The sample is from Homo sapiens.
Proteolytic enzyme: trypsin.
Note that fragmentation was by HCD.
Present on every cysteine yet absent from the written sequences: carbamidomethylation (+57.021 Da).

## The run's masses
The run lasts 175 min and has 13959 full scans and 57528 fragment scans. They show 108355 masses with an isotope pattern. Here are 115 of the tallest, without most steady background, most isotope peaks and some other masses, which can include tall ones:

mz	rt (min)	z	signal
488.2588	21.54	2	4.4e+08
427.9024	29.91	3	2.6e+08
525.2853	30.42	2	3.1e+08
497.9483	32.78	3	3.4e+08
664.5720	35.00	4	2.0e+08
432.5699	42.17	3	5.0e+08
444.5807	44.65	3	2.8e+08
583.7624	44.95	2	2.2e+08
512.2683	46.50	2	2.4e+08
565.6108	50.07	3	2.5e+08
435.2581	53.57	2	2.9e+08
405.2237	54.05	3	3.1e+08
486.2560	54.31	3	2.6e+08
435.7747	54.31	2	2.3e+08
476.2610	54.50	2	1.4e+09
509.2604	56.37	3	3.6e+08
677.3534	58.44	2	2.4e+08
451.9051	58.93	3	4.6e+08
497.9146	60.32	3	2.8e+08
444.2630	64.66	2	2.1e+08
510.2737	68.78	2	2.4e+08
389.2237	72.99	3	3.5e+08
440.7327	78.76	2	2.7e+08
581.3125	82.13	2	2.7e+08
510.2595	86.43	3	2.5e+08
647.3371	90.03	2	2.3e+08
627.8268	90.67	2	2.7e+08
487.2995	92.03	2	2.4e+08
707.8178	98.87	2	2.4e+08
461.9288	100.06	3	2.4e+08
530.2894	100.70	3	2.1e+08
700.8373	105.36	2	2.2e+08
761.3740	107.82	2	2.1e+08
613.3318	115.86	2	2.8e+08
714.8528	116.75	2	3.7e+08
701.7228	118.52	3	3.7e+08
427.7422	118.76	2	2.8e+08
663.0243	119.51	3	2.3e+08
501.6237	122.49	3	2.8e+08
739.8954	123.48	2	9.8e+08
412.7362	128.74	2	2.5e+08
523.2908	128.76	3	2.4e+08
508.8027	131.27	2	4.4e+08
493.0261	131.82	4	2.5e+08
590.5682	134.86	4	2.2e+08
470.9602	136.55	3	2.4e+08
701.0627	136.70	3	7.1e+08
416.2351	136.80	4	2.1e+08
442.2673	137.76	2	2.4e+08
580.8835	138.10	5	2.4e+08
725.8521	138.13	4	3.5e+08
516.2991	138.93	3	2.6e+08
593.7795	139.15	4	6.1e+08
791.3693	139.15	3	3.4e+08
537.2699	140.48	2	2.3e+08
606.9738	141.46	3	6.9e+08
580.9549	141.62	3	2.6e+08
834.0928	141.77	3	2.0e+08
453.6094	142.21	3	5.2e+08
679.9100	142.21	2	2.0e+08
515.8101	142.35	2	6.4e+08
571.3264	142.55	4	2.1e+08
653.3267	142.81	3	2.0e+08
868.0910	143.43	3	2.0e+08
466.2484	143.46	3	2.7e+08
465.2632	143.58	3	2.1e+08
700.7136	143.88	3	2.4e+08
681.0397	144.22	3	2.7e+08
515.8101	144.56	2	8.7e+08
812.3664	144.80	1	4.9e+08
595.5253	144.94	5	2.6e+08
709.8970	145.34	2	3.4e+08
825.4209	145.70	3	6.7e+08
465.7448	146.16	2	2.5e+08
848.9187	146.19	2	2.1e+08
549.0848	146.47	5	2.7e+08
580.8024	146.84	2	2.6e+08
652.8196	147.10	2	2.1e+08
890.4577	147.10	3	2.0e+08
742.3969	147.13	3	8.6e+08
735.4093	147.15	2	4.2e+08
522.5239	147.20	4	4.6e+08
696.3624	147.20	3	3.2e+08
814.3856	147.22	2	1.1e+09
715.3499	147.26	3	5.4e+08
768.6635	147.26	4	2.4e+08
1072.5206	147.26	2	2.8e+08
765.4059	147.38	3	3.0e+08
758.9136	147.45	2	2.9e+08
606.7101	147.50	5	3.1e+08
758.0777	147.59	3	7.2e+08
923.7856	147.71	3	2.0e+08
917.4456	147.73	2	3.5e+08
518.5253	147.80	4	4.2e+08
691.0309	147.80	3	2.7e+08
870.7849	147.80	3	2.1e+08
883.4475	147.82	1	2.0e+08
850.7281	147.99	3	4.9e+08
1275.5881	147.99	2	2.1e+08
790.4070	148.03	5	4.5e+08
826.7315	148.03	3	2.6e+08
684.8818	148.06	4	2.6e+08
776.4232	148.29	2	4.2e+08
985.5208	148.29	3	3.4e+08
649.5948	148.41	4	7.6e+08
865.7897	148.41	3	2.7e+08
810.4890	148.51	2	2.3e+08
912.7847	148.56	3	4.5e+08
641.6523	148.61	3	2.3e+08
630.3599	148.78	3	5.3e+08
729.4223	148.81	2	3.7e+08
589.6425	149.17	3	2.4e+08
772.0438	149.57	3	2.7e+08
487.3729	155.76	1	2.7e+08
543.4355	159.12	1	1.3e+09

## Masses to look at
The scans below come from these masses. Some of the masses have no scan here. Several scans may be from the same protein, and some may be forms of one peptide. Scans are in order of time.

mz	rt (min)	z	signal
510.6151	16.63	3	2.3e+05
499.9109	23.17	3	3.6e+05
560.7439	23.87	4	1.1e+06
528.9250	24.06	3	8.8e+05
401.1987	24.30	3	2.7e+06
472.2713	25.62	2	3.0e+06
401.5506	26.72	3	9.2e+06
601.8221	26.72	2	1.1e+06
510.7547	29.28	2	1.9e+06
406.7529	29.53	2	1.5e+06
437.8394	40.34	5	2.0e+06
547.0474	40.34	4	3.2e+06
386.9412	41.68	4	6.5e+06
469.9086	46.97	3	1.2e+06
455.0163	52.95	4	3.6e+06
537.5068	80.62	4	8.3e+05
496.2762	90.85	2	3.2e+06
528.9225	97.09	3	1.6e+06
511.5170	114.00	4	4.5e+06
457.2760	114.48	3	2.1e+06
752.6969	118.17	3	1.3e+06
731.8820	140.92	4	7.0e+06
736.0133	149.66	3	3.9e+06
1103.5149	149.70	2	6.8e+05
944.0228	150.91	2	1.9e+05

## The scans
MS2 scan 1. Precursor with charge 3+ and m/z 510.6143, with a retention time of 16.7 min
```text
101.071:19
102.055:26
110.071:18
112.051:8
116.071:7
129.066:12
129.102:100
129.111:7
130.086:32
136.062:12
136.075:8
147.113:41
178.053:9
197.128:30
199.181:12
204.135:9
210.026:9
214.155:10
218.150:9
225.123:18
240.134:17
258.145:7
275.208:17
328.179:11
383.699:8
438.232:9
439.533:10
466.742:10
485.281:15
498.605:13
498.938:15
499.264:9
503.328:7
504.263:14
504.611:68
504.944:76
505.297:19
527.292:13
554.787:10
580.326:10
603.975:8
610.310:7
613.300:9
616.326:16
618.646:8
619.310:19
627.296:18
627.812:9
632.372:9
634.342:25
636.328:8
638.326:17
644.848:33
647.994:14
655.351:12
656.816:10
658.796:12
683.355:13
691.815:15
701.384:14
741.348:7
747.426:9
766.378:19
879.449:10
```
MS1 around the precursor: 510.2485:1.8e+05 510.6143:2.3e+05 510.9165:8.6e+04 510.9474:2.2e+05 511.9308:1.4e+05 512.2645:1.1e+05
Identified fragments: 147.11: y1 | 275.21: y2 | 505.30: y4 | 634.34: y5 | 747.43: y6 | 580.33: y9²⁺ | 644.85: y10²⁺ | 701.38: y11²⁺ | 527.29: b4 | 655.35: b5 | 328.18: b5²⁺ | 129.10: y1-H2O | 130.09: y1-NH3 | 616.33: y5-H2O | 636.33: y10-NH3²⁺ | 225.12: b2-NH3 | 638.33: b5-NH3 | 766.38: b6-NH3 | 383.70: b6-NH3²⁺ | 504.26: b8-H2O²⁺ | 554.79: b9-H2O²⁺ | 619.31: b10-H2O²⁺ | 683.36: b11-H2O²⁺ | 101.07: a1 | 214.16: a2 | 504.61: precursor-H2O³⁺ | 504.94: precursor-NH3³⁺ | 240.13: internal EK-H2O | 258.15: internal EK | 102.06: imm E
Candidates, best first: {"QLERQQLETEKK": "99%"}

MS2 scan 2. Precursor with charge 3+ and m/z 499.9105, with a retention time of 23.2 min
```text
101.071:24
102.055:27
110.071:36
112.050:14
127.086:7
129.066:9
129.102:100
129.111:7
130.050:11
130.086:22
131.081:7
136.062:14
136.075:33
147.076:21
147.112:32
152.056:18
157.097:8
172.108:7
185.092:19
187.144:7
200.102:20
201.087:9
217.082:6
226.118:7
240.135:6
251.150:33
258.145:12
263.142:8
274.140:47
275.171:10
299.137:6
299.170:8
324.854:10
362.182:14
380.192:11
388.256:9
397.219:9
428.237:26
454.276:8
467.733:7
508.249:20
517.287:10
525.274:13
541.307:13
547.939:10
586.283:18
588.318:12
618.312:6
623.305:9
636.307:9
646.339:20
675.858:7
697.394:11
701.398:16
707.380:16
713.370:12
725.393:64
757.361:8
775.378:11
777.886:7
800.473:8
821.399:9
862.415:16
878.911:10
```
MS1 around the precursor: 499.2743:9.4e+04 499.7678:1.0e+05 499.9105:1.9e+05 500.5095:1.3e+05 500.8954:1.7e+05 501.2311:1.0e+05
Identified fragments: 147.11: y1 | 275.17: y2 | 388.26: y3 | 646.34: y5 | 775.38: y6 | 862.42: y7 | 251.15: b2 | 380.19: b3 | 508.25: b4 | 636.31: b5 | 129.10: y1-H2O | 130.09: y1-NH3 | 258.15: y2-NH3 | 101.07: imm Q | 102.06: imm E | 110.07: imm H
Candidates, best first: {"HLEQQSEEELQK": "99%"}

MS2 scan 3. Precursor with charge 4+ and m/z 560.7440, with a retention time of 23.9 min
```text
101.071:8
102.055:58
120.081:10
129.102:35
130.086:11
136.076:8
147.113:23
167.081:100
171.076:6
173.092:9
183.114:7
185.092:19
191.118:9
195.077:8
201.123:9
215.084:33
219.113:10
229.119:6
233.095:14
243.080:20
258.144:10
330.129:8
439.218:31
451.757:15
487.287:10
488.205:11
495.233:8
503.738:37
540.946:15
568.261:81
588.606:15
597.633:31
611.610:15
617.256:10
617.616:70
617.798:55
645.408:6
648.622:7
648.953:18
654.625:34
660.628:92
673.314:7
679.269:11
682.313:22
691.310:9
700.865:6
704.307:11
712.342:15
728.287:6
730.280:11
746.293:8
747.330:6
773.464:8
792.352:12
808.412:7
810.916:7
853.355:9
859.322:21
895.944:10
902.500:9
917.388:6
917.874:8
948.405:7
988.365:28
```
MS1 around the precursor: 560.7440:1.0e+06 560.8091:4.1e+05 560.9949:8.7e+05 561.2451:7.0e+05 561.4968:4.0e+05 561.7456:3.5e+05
Identified fragments: 147.11: y1 | 439.22: y7²⁺ | 503.74: y8²⁺ | 568.26: y9²⁺ | 617.80: y10²⁺ | 682.31: y11²⁺ | 588.61: y14³⁺ | 617.62: y15³⁺ | 660.63: y16³⁺ | 704.31: y17³⁺ | 129.10: y1-H2O | 130.09: y1-NH3 | 258.14: y2-NH3 | 495.23: y8-NH3²⁺ | 673.31: y11-H2O²⁺ | 243.08: b2-H2O | 730.28: b6-H2O | 859.32: b7-H2O | 988.37: b8-H2O | 102.06: a1 | 233.10: a2 | 201.12: internal EV-CO | 229.12: internal EV | 330.13: internal EEA | 101.07: imm Q
Candidates, best first: {"EMESRDEEVEEARQSCQK": "99%"}

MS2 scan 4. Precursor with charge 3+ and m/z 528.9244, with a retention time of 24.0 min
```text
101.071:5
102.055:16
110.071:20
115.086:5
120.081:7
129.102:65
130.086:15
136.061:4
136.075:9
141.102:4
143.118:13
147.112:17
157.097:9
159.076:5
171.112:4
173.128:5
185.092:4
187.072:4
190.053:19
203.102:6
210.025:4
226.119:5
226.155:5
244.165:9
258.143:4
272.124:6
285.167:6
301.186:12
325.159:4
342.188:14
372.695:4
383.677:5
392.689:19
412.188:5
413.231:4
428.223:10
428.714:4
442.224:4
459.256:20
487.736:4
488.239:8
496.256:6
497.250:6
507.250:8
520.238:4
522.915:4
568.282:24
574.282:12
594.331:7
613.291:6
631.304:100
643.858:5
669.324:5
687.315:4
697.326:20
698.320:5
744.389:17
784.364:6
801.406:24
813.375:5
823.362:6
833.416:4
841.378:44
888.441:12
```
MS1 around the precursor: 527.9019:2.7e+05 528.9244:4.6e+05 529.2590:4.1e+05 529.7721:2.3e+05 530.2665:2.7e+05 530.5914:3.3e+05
Identified fragments: 147.11: y1 | 244.17: y2 | 301.19: y3 | 459.26: y5 | 574.28: y6 | 631.30: y7 | 744.39: y8 | 372.70: y8²⁺ | 801.41: y9 | 888.44: y10 | 285.17: b2 | 342.19: b3 | 568.28: b5 | 697.33: b6 | 784.36: b7 | 841.38: b8 | 129.10: y1-H2O | 130.09: y1-NH3 | 226.16: y2-H2O | 442.22: y5-NH3 | 613.29: y7-H2O | 325.16: b3-NH3 | 383.68: b7-H2O²⁺ | 823.36: b8-H2O | 412.19: b8-H2O²⁺ | 143.12: internal GL-CO | 159.08: internal GT | 171.11: internal GL | 258.14: internal SGL | 101.07: imm Q | 102.06: imm E
Candidates, best first: {"RQGPEESGLGDGTGPK": "99%"}

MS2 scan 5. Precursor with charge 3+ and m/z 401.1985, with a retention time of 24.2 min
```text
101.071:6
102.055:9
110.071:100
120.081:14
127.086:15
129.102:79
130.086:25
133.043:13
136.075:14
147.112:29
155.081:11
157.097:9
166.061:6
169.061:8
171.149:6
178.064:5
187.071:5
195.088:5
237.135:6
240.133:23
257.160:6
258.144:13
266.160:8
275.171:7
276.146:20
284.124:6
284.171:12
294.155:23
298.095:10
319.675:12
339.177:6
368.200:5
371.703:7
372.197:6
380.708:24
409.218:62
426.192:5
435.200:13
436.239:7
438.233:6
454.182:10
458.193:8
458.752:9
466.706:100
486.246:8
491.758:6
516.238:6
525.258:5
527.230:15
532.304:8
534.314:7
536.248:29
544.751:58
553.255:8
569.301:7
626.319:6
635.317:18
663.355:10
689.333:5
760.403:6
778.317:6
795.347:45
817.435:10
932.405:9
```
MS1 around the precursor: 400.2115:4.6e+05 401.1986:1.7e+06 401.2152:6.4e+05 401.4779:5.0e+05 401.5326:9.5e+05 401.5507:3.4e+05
Identified fragments: 147.11: y1 | 275.17: y2 | 435.20: y3 | 536.25: y4 | 635.32: y5 | 795.35: y6 | 932.41: y7 | 466.71: y7²⁺ | 516.24: y8²⁺ | 544.75: y9²⁺ | 129.10: y1-H2O | 130.09: y1-NH3 | 257.16: y2-H2O | 258.14: y2-NH3 | 778.32: y6-NH3 | 458.19: y7-NH3²⁺ | 157.10: internal GV | 237.14: internal VH | 294.16: internal GVH | 298.10: internal HC | 101.07: imm Q | 110.07: imm H | 133.04: imm C(cam)
Candidates, best first: {"LGVHCVTCQK": "99%"}

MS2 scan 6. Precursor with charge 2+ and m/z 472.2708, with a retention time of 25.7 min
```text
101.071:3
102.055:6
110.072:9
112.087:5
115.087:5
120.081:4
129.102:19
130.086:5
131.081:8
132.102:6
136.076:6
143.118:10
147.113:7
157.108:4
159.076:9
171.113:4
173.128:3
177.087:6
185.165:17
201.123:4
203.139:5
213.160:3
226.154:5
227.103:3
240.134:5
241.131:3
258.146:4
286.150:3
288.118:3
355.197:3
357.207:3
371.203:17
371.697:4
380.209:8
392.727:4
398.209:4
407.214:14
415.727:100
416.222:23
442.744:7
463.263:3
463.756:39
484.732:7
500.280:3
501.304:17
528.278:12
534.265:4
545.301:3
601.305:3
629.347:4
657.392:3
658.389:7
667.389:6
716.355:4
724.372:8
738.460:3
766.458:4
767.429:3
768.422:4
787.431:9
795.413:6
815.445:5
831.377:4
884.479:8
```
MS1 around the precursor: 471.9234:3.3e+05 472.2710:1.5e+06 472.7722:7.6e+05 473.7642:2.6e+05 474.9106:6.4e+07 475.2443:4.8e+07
Identified fragments: 147.11: y1 | 658.39: y5 | 787.43: y6 | 286.15: b2 | 129.10: y1-H2O | 130.09: y1-NH3 | 463.26: precursor-H2O²⁺ | 463.76: precursor-NH3²⁺ | 101.07: imm Q | 102.06: imm E | 112.09: imm R-NH3
Candidates, best first: {"RENLQRK": "40%", "RELELQR": "10%", "other": "50%"}
More than one sequence is compatible with the scan.

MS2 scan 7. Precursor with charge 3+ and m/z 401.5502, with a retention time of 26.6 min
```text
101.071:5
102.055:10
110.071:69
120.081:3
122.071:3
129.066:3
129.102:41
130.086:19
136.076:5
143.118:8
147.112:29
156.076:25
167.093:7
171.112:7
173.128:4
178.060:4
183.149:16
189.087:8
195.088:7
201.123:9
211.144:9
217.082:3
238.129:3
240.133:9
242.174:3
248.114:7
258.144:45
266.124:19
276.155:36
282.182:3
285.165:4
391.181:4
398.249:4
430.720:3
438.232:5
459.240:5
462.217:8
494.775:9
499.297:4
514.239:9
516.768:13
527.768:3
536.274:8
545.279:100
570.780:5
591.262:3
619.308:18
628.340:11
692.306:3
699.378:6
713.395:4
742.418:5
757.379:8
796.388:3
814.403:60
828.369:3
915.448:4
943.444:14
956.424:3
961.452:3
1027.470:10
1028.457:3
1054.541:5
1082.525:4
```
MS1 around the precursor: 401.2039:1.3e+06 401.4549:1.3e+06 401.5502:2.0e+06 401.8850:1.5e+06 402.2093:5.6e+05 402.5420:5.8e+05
Identified fragments: 147.11: y1 | 276.16: y2 | 391.18: y3 | 462.22: y4 | 591.26: y5 | 692.31: y6 | 516.77: y9²⁺ | 545.28: y10²⁺ | 171.11: b2 | 398.25: b4 | 129.10: y1-H2O | 130.09: y1-NH3 | 258.14: y2-H2O | 536.27: y10-H2O²⁺ | 143.12: a2 | 285.17: internal GAR | 102.06: imm E
Candidates, best first: {"LGARITEADEK": "99%"}

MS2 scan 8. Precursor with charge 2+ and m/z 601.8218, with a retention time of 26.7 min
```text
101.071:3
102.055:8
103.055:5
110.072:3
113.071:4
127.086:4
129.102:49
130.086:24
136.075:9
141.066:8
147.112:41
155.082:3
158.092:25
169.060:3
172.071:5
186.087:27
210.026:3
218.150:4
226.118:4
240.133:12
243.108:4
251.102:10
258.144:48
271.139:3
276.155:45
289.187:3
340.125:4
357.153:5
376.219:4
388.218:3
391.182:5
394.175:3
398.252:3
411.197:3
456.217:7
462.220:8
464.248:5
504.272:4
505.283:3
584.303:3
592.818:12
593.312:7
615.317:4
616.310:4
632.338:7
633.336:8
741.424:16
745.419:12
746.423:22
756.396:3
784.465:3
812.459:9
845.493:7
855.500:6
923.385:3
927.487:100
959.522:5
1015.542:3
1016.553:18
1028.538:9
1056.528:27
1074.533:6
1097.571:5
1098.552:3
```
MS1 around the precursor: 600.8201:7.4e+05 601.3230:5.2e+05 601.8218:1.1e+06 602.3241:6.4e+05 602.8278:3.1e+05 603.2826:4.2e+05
Same neutral mass as scan 7, in a different charge state and at about the same time. The peaks in common include that scan's b4, y1, y2, y3 and y4.
Identified fragments: 147.11: y1 | 276.16: y2 | 391.18: y3 | 462.22: y4 | 398.25: b4 | 741.42: b7 | 812.46: b8 | 927.49: b9 | 464.25: b9²⁺ | 1056.53: b10 | 129.10: y1-H2O | 130.09: y1-NH3 | 258.14: y2-H2O | 784.47: a8 | 1028.54: a10 | 592.82: precursor-H2O²⁺ | 593.31: precursor-NH3²⁺ | 102.06: imm E
Candidates, best first: {"LGARITEADEK": "99%"}

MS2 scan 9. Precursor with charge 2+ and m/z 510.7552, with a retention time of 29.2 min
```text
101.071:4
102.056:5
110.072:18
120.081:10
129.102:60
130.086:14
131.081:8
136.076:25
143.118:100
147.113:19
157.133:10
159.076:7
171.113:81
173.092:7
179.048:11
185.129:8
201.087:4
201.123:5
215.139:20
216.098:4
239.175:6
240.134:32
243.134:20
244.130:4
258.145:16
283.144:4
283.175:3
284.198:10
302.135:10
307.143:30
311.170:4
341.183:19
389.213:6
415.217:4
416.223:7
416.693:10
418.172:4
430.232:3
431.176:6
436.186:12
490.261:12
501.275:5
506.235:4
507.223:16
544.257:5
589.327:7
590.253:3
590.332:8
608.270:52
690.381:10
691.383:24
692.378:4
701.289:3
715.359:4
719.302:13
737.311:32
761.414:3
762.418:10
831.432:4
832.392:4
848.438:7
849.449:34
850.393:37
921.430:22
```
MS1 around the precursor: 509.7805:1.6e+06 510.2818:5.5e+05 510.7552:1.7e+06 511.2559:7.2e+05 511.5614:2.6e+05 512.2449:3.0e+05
Identified fragments: 179.05: y1 | 307.14: y2 | 436.19: y3 | 507.22: y4 | 608.27: y5 | 737.31: y6 | 850.39: y7 | 921.43: y8 | 171.11: b2 | 284.20: b3 | 418.17: y3-H2O | 719.30: y6-H2O | 832.39: y7-H2O | 416.69: y7-H2O²⁺ | 143.12: a2 | 157.13: internal AL-CO | 173.09: internal TA | 185.13: internal AL | 201.09: internal AE | 215.14: internal LE-CO | 240.13: internal EK-H2O | 243.13: internal LE | 258.15: internal EK | 302.14: internal ETA | 415.22: internal ALET | 430.23: internal TAEK | 431.18: internal ETAE | 102.06: imm E
Candidates, best first: {"VALETAEKC": "99%"}

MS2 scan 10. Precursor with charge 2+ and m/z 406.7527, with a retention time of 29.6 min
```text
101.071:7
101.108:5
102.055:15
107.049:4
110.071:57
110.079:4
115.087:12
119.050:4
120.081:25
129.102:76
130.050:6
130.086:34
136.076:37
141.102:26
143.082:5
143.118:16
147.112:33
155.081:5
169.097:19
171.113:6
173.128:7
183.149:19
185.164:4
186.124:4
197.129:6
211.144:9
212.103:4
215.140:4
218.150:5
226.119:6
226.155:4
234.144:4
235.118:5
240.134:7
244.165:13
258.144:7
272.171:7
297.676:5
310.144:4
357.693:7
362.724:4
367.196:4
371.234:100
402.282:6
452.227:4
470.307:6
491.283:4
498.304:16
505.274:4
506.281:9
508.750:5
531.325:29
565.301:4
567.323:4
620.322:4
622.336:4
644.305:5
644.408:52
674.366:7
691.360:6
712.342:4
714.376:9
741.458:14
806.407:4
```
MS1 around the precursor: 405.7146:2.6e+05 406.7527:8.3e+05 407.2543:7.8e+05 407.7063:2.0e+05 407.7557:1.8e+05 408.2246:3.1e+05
Identified fragments: 147.11: y1 | 402.28: y3 | 531.33: y4 | 644.41: y5 | 741.46: y6 | 371.23: y6²⁺ | 169.10: b2 | 567.32: b5 | 129.10: y1-H2O | 130.09: y1-NH3 | 362.72: y6-NH3²⁺ | 141.10: a2 | 498.30: internal IERV | 101.11: imm K | 102.06: imm E
Candidates, best first: {"APIERVK": "99%"}

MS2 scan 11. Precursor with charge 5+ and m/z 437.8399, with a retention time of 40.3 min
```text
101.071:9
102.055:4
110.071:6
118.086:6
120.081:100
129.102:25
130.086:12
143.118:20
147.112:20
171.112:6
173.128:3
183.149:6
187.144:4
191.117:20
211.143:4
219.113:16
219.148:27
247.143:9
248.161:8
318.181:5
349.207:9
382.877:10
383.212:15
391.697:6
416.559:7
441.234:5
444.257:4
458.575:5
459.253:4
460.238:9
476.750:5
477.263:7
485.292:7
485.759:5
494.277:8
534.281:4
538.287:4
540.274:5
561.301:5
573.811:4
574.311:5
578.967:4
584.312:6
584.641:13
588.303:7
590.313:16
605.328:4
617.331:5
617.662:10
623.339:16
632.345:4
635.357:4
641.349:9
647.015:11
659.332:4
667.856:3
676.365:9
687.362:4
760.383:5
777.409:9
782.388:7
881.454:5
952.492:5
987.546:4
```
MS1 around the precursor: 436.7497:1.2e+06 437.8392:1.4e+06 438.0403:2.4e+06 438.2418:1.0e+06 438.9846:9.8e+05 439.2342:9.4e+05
Identified fragments: 147.11: y1 | 248.16: y2 | 349.21: y3 | 477.26: y4 | 605.33: y5 | 676.37: y6 | 777.41: y7 | 987.55: y9 | 494.28: y9²⁺ | 561.30: y15³⁺ | 590.31: y16³⁺ | 623.34: y17³⁺ | 647.02: y18³⁺ | 247.14: b2 | 318.18: b3 | 641.35: b6 | 129.10: y1-H2O | 130.09: y1-NH3 | 459.25: y4-H2O | 460.24: y4-NH3 | 588.30: y5-NH3 | 659.33: y6-NH3 | 760.38: y7-NH3 | 485.76: y9-NH3²⁺ | 219.15: a2 | 143.12: internal AV-CO | 171.11: internal AV | 183.15: internal PL-CO | 191.12: internal FA-CO | 211.14: internal PL | 219.11: internal FA | 101.07: imm Q | 102.06: imm E | 110.07: imm H | 120.08: imm F
Candidates, best first: {"VFAVSHGRESKPLTAQQTTK": "99%"}

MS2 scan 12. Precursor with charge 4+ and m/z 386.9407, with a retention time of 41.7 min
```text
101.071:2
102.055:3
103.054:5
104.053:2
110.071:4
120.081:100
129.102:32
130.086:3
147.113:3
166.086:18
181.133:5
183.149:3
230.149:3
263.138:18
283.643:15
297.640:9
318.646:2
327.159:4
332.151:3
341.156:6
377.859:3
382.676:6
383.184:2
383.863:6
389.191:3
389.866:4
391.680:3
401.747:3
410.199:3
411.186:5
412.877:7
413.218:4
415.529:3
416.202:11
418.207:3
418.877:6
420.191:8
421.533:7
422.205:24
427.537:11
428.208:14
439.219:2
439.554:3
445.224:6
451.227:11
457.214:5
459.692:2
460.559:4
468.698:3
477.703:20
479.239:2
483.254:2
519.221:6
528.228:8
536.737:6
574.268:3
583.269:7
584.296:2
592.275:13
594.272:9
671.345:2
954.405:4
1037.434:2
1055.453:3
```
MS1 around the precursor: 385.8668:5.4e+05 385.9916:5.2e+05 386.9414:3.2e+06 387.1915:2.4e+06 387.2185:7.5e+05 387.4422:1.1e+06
Identified fragments: 147.11: y1 | 592.28: y11²⁺ | 129.10: y1-H2O | 130.09: y1-NH3 | 166.09: y3-NH3²⁺ | 439.22: y8-NH3²⁺ | 583.27: y11-H2O²⁺ | 102.06: imm E | 120.08: imm F
Candidates, best first: {"LFTSDSSTTKENSK": "25%", "other": "75%"}

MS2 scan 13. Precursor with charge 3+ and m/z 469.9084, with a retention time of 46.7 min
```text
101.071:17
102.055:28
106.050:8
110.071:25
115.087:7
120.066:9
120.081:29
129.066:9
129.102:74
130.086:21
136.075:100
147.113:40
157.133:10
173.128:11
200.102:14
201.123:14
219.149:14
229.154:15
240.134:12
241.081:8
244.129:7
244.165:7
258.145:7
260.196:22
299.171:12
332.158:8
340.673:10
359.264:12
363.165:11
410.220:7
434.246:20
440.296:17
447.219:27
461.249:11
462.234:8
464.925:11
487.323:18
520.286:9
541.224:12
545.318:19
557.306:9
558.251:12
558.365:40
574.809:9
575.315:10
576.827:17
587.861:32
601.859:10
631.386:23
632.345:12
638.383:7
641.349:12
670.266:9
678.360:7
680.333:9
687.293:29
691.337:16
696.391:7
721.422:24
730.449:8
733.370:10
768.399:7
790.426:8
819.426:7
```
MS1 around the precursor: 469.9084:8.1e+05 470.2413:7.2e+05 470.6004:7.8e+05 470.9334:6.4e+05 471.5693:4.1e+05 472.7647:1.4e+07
Identified fragments: 147.11: y1 | 260.20: y2 | 359.26: y3 | 487.32: y4 | 244.17: y4²⁺ | 558.37: y5 | 721.42: y6 | 258.15: b2 | 558.25: b5 | 687.29: b6 | 129.10: y1-H2O | 130.09: y1-NH3 | 240.13: b2-H2O | 541.22: b5-NH3 | 670.27: b6-NH3 | 299.17: internal AQV | 363.17: internal YAQ | 462.23: internal YAQV | 101.07: imm Q | 102.06: imm E | 136.08: imm Y
Candidates, best first: {"KEDGQEYAQVIK": "99%"}

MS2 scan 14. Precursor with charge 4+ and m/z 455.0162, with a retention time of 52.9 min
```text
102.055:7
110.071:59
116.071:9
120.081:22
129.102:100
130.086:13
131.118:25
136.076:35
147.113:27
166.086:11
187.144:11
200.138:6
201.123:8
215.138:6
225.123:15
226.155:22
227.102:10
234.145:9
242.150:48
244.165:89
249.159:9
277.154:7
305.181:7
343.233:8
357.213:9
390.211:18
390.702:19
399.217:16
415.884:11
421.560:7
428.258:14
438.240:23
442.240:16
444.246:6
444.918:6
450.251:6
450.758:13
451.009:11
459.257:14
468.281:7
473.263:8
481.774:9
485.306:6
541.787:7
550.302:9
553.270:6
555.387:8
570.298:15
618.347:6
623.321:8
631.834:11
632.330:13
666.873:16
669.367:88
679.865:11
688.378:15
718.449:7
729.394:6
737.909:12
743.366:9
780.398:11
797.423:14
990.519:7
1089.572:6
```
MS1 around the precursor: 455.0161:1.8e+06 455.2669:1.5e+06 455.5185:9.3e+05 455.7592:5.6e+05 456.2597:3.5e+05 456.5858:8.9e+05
Identified fragments: 147.11: y1 | 244.17: y2 | 343.23: y3 | 555.39: y5 | 718.45: y6 | 428.26: y7²⁺ | 618.35: y11²⁺ | 666.87: y12²⁺ | 444.92: y12³⁺ | 357.21: b3 | 485.31: b4 | 242.15: b7³⁺ | 481.77: b9²⁺ | 550.30: b10²⁺ | 631.83: b11²⁺ | 421.56: b11³⁺ | 688.38: b12²⁺ | 459.26: b12³⁺ | 737.91: b13²⁺ | 129.10: y1-H2O | 130.09: y1-NH3 | 226.16: y2-H2O | 227.10: b2-NH3 | 468.28: b4-NH3 | 473.26: b9-NH3²⁺ | 541.79: b10-NH3²⁺ | 623.32: b11-NH3²⁺ | 679.87: b12-NH3²⁺ | 729.39: b13-NH3²⁺ | 450.76: precursor-NH3⁴⁺ | 249.16: internal YL-CO | 277.15: internal YL | 110.07: imm H | 136.08: imm Y | 451.01: precursor-NH3⁴⁺ M+1 | 632.33: b11²⁺ M+1
Candidates, best first: {"KDIKPAATHHYLVVPK": "99%"}

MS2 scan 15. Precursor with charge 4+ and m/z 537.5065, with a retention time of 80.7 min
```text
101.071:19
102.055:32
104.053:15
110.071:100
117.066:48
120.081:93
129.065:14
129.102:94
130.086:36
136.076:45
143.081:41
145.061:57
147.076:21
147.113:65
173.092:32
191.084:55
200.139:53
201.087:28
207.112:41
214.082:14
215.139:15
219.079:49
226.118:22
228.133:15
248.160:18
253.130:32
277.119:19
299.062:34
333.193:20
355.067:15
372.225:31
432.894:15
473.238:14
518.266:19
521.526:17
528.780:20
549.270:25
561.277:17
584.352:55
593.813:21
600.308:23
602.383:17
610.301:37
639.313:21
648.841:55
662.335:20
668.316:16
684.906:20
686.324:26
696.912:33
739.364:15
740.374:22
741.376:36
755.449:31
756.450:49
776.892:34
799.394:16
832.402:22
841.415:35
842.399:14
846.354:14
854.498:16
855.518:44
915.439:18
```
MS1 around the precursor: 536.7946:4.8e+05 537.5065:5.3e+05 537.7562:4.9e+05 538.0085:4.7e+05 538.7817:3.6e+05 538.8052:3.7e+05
Identified fragments: 147.11: y1 | 549.27: y4 | 686.32: y5 | 593.81: y9²⁺ | 662.34: y10²⁺ | 776.89: y12²⁺ | 518.27: y12³⁺ | 841.42: y13²⁺ | 561.28: y13³⁺ | 610.30: y14³⁺ | 639.31: y15³⁺ | 668.32: y16³⁺ | 145.06: b2 | 129.10: y1-H2O | 130.09: y1-NH3 | 832.40: y13-H2O²⁺ | 214.08: b3-H2O | 117.07: a2 | 101.07: imm Q | 102.06: imm E | 110.07: imm H | 120.08: imm F
Candidates, best first: {"SGSSFETQHHHLLHCLEK": "99%"}

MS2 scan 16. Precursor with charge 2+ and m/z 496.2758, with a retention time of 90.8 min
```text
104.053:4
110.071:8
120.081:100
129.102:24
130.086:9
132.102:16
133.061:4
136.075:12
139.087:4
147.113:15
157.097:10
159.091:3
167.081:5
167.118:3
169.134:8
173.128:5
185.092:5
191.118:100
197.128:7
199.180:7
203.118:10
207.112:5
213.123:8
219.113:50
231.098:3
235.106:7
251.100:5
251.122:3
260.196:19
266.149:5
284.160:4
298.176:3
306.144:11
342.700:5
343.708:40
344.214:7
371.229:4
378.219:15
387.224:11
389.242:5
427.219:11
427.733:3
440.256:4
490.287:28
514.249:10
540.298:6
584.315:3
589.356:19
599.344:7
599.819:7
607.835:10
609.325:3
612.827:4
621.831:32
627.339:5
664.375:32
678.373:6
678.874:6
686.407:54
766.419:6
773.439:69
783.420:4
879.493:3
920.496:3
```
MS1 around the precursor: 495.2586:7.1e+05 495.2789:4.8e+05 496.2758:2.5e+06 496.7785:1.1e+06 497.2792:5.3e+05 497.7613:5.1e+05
Identified fragments: 147.11: y1 | 260.20: y2 | 389.24: y3 | 490.29: y4 | 589.36: y5 | 686.41: y6 | 343.71: y6²⁺ | 773.44: y7 | 387.22: y7²⁺ | 219.11: b2 | 306.14: b3 | 129.10: y1-H2O | 130.09: y1-NH3 | 371.23: y3-H2O | 378.22: y7-H2O²⁺ | 191.12: a2 | 157.10: internal SP-CO | 167.08: internal SP-H2O | 169.13: internal PV-CO | 185.09: internal SP | 197.13: internal PV | 207.11: internal FS-CO | 231.10: internal TE | 235.11: internal FS | 266.15: internal SPV-H2O | 284.16: internal SPV | 298.18: internal PVT | 427.22: internal PVTE | 540.30: internal PVTEL | 120.08: imm F
Candidates, best first: {"AFSPVTELK": "99%"}

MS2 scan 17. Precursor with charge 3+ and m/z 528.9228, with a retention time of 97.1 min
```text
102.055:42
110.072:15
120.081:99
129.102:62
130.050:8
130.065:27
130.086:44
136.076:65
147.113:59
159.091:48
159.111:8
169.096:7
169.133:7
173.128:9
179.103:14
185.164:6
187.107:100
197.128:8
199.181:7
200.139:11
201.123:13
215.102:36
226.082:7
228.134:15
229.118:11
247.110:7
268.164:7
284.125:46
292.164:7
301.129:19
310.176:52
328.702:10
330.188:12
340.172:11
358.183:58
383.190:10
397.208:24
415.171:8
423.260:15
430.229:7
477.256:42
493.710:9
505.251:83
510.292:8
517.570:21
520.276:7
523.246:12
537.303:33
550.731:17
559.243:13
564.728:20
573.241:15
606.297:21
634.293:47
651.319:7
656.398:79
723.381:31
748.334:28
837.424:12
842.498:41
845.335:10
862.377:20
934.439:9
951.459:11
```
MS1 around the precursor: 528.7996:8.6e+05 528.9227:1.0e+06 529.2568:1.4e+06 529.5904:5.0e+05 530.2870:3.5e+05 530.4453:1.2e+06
Identified fragments: 147.11: y1 | 310.18: y2 | 423.26: y3 | 537.30: y4 | 723.38: y5 | 837.42: y6 | 951.46: y7 | 358.18: b4 | 505.25: b5 | 634.29: b6 | 748.33: b7 | 862.38: b8 | 129.10: y1-H2O | 130.09: y1-NH3 | 292.16: y2-H2O | 520.28: y4-NH3 | 934.44: y7-NH3 | 340.17: b4-H2O | 573.24: b10-NH3²⁺ | 330.19: a4 | 477.26: a5 | 606.30: a6 | 523.25: precursor-NH3³⁺ | 200.14: internal NI-CO | 228.13: internal NI | 301.13: internal NW | 415.17: internal NNW | 102.06: imm E | 120.08: imm F | 136.08: imm Y | 159.09: imm W
Candidates, best first: {"RGGSFENNWNIYK": "99%"}

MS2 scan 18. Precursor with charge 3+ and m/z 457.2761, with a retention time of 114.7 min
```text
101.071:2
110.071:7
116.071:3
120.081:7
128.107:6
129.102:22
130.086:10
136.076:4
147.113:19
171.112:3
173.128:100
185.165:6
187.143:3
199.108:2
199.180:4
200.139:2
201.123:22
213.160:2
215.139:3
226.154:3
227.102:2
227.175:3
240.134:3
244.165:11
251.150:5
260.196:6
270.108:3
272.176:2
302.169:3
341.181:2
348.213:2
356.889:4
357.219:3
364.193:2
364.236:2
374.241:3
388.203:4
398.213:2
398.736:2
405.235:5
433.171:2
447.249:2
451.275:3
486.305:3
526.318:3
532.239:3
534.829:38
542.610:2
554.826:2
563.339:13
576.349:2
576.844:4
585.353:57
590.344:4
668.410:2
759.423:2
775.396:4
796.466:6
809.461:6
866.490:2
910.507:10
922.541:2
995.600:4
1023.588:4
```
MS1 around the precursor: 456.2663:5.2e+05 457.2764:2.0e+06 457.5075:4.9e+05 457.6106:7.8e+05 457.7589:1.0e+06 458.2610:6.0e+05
Identified fragments: 147.11: y1 | 260.20: y2 | 374.24: y3 | 486.31: y8²⁺ | 534.83: y9²⁺ | 356.89: y9³⁺ | 585.35: y10²⁺ | 201.12: b2 | 302.17: b3 | 129.10: y1-H2O | 130.09: y1-NH3 | 526.32: y9-NH3²⁺ | 576.35: y10-H2O²⁺ | 576.84: y10-NH3²⁺ | 173.13: a2 | 451.28: precursor-H2O³⁺ | 171.11: internal TP-CO | 187.14: internal IT-CO | 199.11: internal TP | 199.18: internal IL-CO | 215.14: internal IT | 227.18: internal IL | 101.07: imm Q
Candidates, best first: {"SITPSRILQNIK": "99%"}

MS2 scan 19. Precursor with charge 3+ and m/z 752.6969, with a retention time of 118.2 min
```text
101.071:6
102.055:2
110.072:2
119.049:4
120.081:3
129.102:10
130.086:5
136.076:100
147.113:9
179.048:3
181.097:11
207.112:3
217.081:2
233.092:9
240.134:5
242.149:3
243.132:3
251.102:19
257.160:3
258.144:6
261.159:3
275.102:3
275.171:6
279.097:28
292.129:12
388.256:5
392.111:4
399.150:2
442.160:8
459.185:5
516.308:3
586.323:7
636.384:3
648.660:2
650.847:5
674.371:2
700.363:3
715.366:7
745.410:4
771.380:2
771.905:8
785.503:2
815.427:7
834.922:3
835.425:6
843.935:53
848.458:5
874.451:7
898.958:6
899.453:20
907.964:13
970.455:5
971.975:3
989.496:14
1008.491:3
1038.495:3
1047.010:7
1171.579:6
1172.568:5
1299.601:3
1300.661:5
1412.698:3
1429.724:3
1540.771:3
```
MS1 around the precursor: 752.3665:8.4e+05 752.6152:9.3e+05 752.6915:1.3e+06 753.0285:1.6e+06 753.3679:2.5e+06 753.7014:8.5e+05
Identified fragments: 147.11: y1 | 275.17: y2 | 388.26: y3 | 516.31: y4 | 785.50: y6 | 586.32: y9²⁺ | 650.85: y10²⁺ | 1429.72: y11 | 715.37: y11²⁺ | 771.91: y12²⁺ | 815.43: y13²⁺ | 843.94: y14²⁺ | 907.96: y15²⁺ | 989.50: y16²⁺ | 1047.01: y17²⁺ | 279.10: b2 | 442.16: b3 | 129.10: y1-H2O | 130.09: y1-NH3 | 257.16: y2-H2O | 258.14: y2-NH3 | 1412.70: y11-NH3 | 834.92: y14-H2O²⁺ | 835.43: y14-NH3²⁺ | 898.96: y15-H2O²⁺ | 899.45: y15-NH3²⁺ | 1038.50: y17-NH3²⁺ | 251.10: a2 | 242.15: internal IQ | 243.13: internal LE | 292.13: internal YQ | 101.07: imm Q | 102.06: imm E | 136.08: imm Y
Candidates, best first: {"YDYQGSLEEQEERIQLQK": "99%"}

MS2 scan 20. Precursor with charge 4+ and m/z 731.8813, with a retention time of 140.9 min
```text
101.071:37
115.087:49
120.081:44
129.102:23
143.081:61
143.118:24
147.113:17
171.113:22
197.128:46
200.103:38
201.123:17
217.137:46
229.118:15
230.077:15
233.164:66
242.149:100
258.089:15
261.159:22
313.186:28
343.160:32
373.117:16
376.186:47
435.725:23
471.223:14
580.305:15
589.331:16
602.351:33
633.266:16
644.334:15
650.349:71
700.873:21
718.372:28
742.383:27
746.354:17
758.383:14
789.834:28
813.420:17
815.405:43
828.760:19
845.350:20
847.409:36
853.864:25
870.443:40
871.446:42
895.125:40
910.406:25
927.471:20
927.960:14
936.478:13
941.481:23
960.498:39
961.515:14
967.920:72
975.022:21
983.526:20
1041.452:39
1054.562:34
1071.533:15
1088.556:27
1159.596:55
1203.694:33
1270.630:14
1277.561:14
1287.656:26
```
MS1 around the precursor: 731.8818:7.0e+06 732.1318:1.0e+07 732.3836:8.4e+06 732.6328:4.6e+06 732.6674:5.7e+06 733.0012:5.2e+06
Identified fragments: 147.11: y1 | 589.33: y5 | 718.37: y6 | 847.41: y7 | 960.50: y8 | 1088.56: y9 | 1159.60: y10 | 580.31: y10²⁺ | 1287.66: y11 | 644.33: y11²⁺ | 700.87: y12²⁺ | 758.38: y13²⁺ | 815.41: y14²⁺ | 828.76: y22³⁺ | 871.45: y23³⁺ | 895.13: y24³⁺ | 143.08: b2 | 242.15: b3 | 313.19: b4 | 870.44: b9 | 435.73: b9²⁺ | 983.53: b10 | 1054.56: b11 | 129.10: y1-H2O | 1071.53: y9-NH3 | 1270.63: y11-NH3 | 927.47: y16-NH3²⁺ | 115.09: a2 | 143.12: internal AV-CO | 171.11: internal AV | 200.10: internal AQ | 201.12: internal DL-CO | 229.12: internal DL | 230.08: internal ND | 343.16: internal IND | 471.22: internal QIND | 101.07: imm Q
Candidates, best first: {"AAVAQASRDLAQINDLQAQLEEANKEK": "99%"}

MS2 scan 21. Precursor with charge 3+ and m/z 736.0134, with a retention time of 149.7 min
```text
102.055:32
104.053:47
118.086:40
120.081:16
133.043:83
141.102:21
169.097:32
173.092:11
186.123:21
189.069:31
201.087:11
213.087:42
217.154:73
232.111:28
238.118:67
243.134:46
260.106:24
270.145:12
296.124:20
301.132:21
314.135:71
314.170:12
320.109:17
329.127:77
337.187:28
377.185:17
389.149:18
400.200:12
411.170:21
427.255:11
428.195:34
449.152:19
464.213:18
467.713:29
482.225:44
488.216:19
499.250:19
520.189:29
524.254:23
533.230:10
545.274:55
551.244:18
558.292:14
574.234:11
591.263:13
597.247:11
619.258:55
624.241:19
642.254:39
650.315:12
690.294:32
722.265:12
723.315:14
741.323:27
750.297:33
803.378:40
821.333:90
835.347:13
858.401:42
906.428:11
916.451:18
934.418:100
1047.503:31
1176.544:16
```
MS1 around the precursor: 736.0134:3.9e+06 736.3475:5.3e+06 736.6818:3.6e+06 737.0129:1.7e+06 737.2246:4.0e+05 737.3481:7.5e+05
Identified fragments: 118.09: y1 | 217.15: y2 | 377.19: y3 | 545.27: y5 | 858.40: y8 | 189.07: b2 | 320.11: b3 | 449.15: b4 | 520.19: b5 | 619.26: b6 | 750.30: b7 | 821.33: b8 | 934.42: b9 | 1047.50: b10 | 1176.54: b11 | 591.26: a6 | 906.43: a9 | 270.15: internal ATP | 296.12: internal TPD-H2O | 314.14: internal TPD | 314.17: internal LEA | 329.13: internal PAC | 389.15: internal GMEA | 427.26: internal ALLE | 428.20: internal PACV | 482.23: internal PDTPA | 642.25: internal PDTPAC | 102.06: imm E | 104.05: imm M | 133.04: imm C(cam)
Candidates, best first: {"MGMEAVMALLEATPDTPACVV": "99%"}

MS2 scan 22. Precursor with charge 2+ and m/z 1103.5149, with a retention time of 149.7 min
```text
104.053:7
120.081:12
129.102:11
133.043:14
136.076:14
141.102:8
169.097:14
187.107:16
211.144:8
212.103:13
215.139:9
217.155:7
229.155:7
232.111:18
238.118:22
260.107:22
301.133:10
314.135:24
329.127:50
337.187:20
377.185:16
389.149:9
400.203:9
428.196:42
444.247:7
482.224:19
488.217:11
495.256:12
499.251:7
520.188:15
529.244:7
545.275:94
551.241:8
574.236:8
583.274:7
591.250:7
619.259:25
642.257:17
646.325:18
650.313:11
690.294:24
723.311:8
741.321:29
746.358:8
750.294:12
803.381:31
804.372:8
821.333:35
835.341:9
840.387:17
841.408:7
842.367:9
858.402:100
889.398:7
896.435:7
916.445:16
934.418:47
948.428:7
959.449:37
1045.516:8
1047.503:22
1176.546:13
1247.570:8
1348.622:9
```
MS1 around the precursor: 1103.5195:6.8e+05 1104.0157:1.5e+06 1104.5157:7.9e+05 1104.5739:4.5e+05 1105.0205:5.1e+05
The same neutral mass as scan 21, at another charge and at about the same time. The peaks in common include that scan's b8, b9, b10, b11, y2, y3, y5 and y8.
Identified fragments: 217.16: y2 | 377.19: y3 | 545.28: y5 | 646.33: y6 | 858.40: y8 | 959.45: y9 | 520.19: b5 | 619.26: b6 | 750.29: b7 | 821.33: b8 | 934.42: b9 | 1047.50: b10 | 1176.55: b11 | 1247.57: b12 | 1348.62: b13 | 840.39: y8-H2O | 141.10: internal PA-CO | 169.10: internal PA | 232.11: internal CV-CO | 260.11: internal CV | 314.14: internal TPD | 329.13: internal PAC | 389.15: internal GMEA | 428.20: internal PACV | 482.22: internal PDTPA | 642.26: internal PDTPAC | 104.05: imm M | 133.04: imm C(cam)
Candidates, best first: {"MGMEAVMALLEATPDTPACVV": "99%"}

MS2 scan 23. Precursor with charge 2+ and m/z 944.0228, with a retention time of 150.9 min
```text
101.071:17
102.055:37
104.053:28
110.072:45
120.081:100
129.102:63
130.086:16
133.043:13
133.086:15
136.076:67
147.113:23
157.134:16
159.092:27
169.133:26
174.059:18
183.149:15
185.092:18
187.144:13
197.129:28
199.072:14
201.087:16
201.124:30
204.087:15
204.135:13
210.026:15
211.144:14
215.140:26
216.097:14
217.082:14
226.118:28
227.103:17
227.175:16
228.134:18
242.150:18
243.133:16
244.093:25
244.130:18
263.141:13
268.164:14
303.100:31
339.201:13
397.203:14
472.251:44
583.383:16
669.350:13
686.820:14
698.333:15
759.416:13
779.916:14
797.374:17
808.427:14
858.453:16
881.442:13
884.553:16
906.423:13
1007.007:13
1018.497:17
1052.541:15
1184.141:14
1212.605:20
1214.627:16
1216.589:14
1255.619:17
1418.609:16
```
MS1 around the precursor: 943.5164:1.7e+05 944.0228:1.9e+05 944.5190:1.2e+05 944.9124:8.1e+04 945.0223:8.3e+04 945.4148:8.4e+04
Identified fragments: no assignments
Candidates, best first: not identified

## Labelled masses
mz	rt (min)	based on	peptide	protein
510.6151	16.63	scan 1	QLERQQLETEKK	EZR
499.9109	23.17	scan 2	HLEQQSEEELQK	RALGAPB
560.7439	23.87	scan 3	EMESRDEEVEEARQSCQK	MYO18A
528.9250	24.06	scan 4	RQGPEESGLGDGTGPK	MYO18A
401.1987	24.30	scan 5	LGVHCVTCQK	BRSK2
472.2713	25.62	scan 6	RENLQRK (only a guess)	-
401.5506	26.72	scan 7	LGARITEADEK	MRPL46
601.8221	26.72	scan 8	LGARITEADEK	MRPL46
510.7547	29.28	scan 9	VALETAEKC	ABR
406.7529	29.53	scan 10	APIERVK	SLC25A5 (or a close relative)
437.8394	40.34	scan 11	VFAVSHGRESKPLTAQQTTK	FN1
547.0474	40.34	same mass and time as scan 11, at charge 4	VFAVSHGRESKPLTAQQTTK	FN1
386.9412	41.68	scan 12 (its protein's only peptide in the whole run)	LFTSDSSTTKENSK (only a guess)	CDC27, if the peptide is right (rests on one peptide)
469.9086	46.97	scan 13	KEDGQEYAQVIK	EIF1AY (or a close relative)
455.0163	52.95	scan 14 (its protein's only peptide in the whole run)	KDIKPAATHHYLVVPK	HINT3 (rests on one peptide)
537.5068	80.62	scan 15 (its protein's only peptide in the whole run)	SGSSFETQHHHLLHCLEK	KCND2 (rests on one peptide)
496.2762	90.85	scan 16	AFSPVTELK	PFKL
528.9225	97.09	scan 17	RGGSFENNWNIYK	PFKL
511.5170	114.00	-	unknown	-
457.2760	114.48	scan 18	SITPSRILQNIK	AKR1A1
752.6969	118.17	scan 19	YDYQGSLEEQEERIQLQK	ADD3
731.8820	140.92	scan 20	AAVAQASRDLAQINDLQAQLEEANKEK	MYO18A
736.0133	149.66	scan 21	MGMEAVMALLEATPDTPACVV	PFKL
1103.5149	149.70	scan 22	MGMEAVMALLEATPDTPACVV	PFKL
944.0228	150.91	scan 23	unknown	-

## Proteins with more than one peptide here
- Scans 3, 4 and 20: 3 peptides of Unconventional myosin-XVIIIa (MYO18A, Q92614). These scans cover residues 730-745, 1589-1606 and 1764-1790 of its 2054 residues.
- Scans 16, 17, 21 and 22: 3 peptides of ATP-dependent 6-phosphofructokinase, liver type (PFKL, P17858). These scans cover residues 316-336, 374-386 and 718-726 of its 780 residues.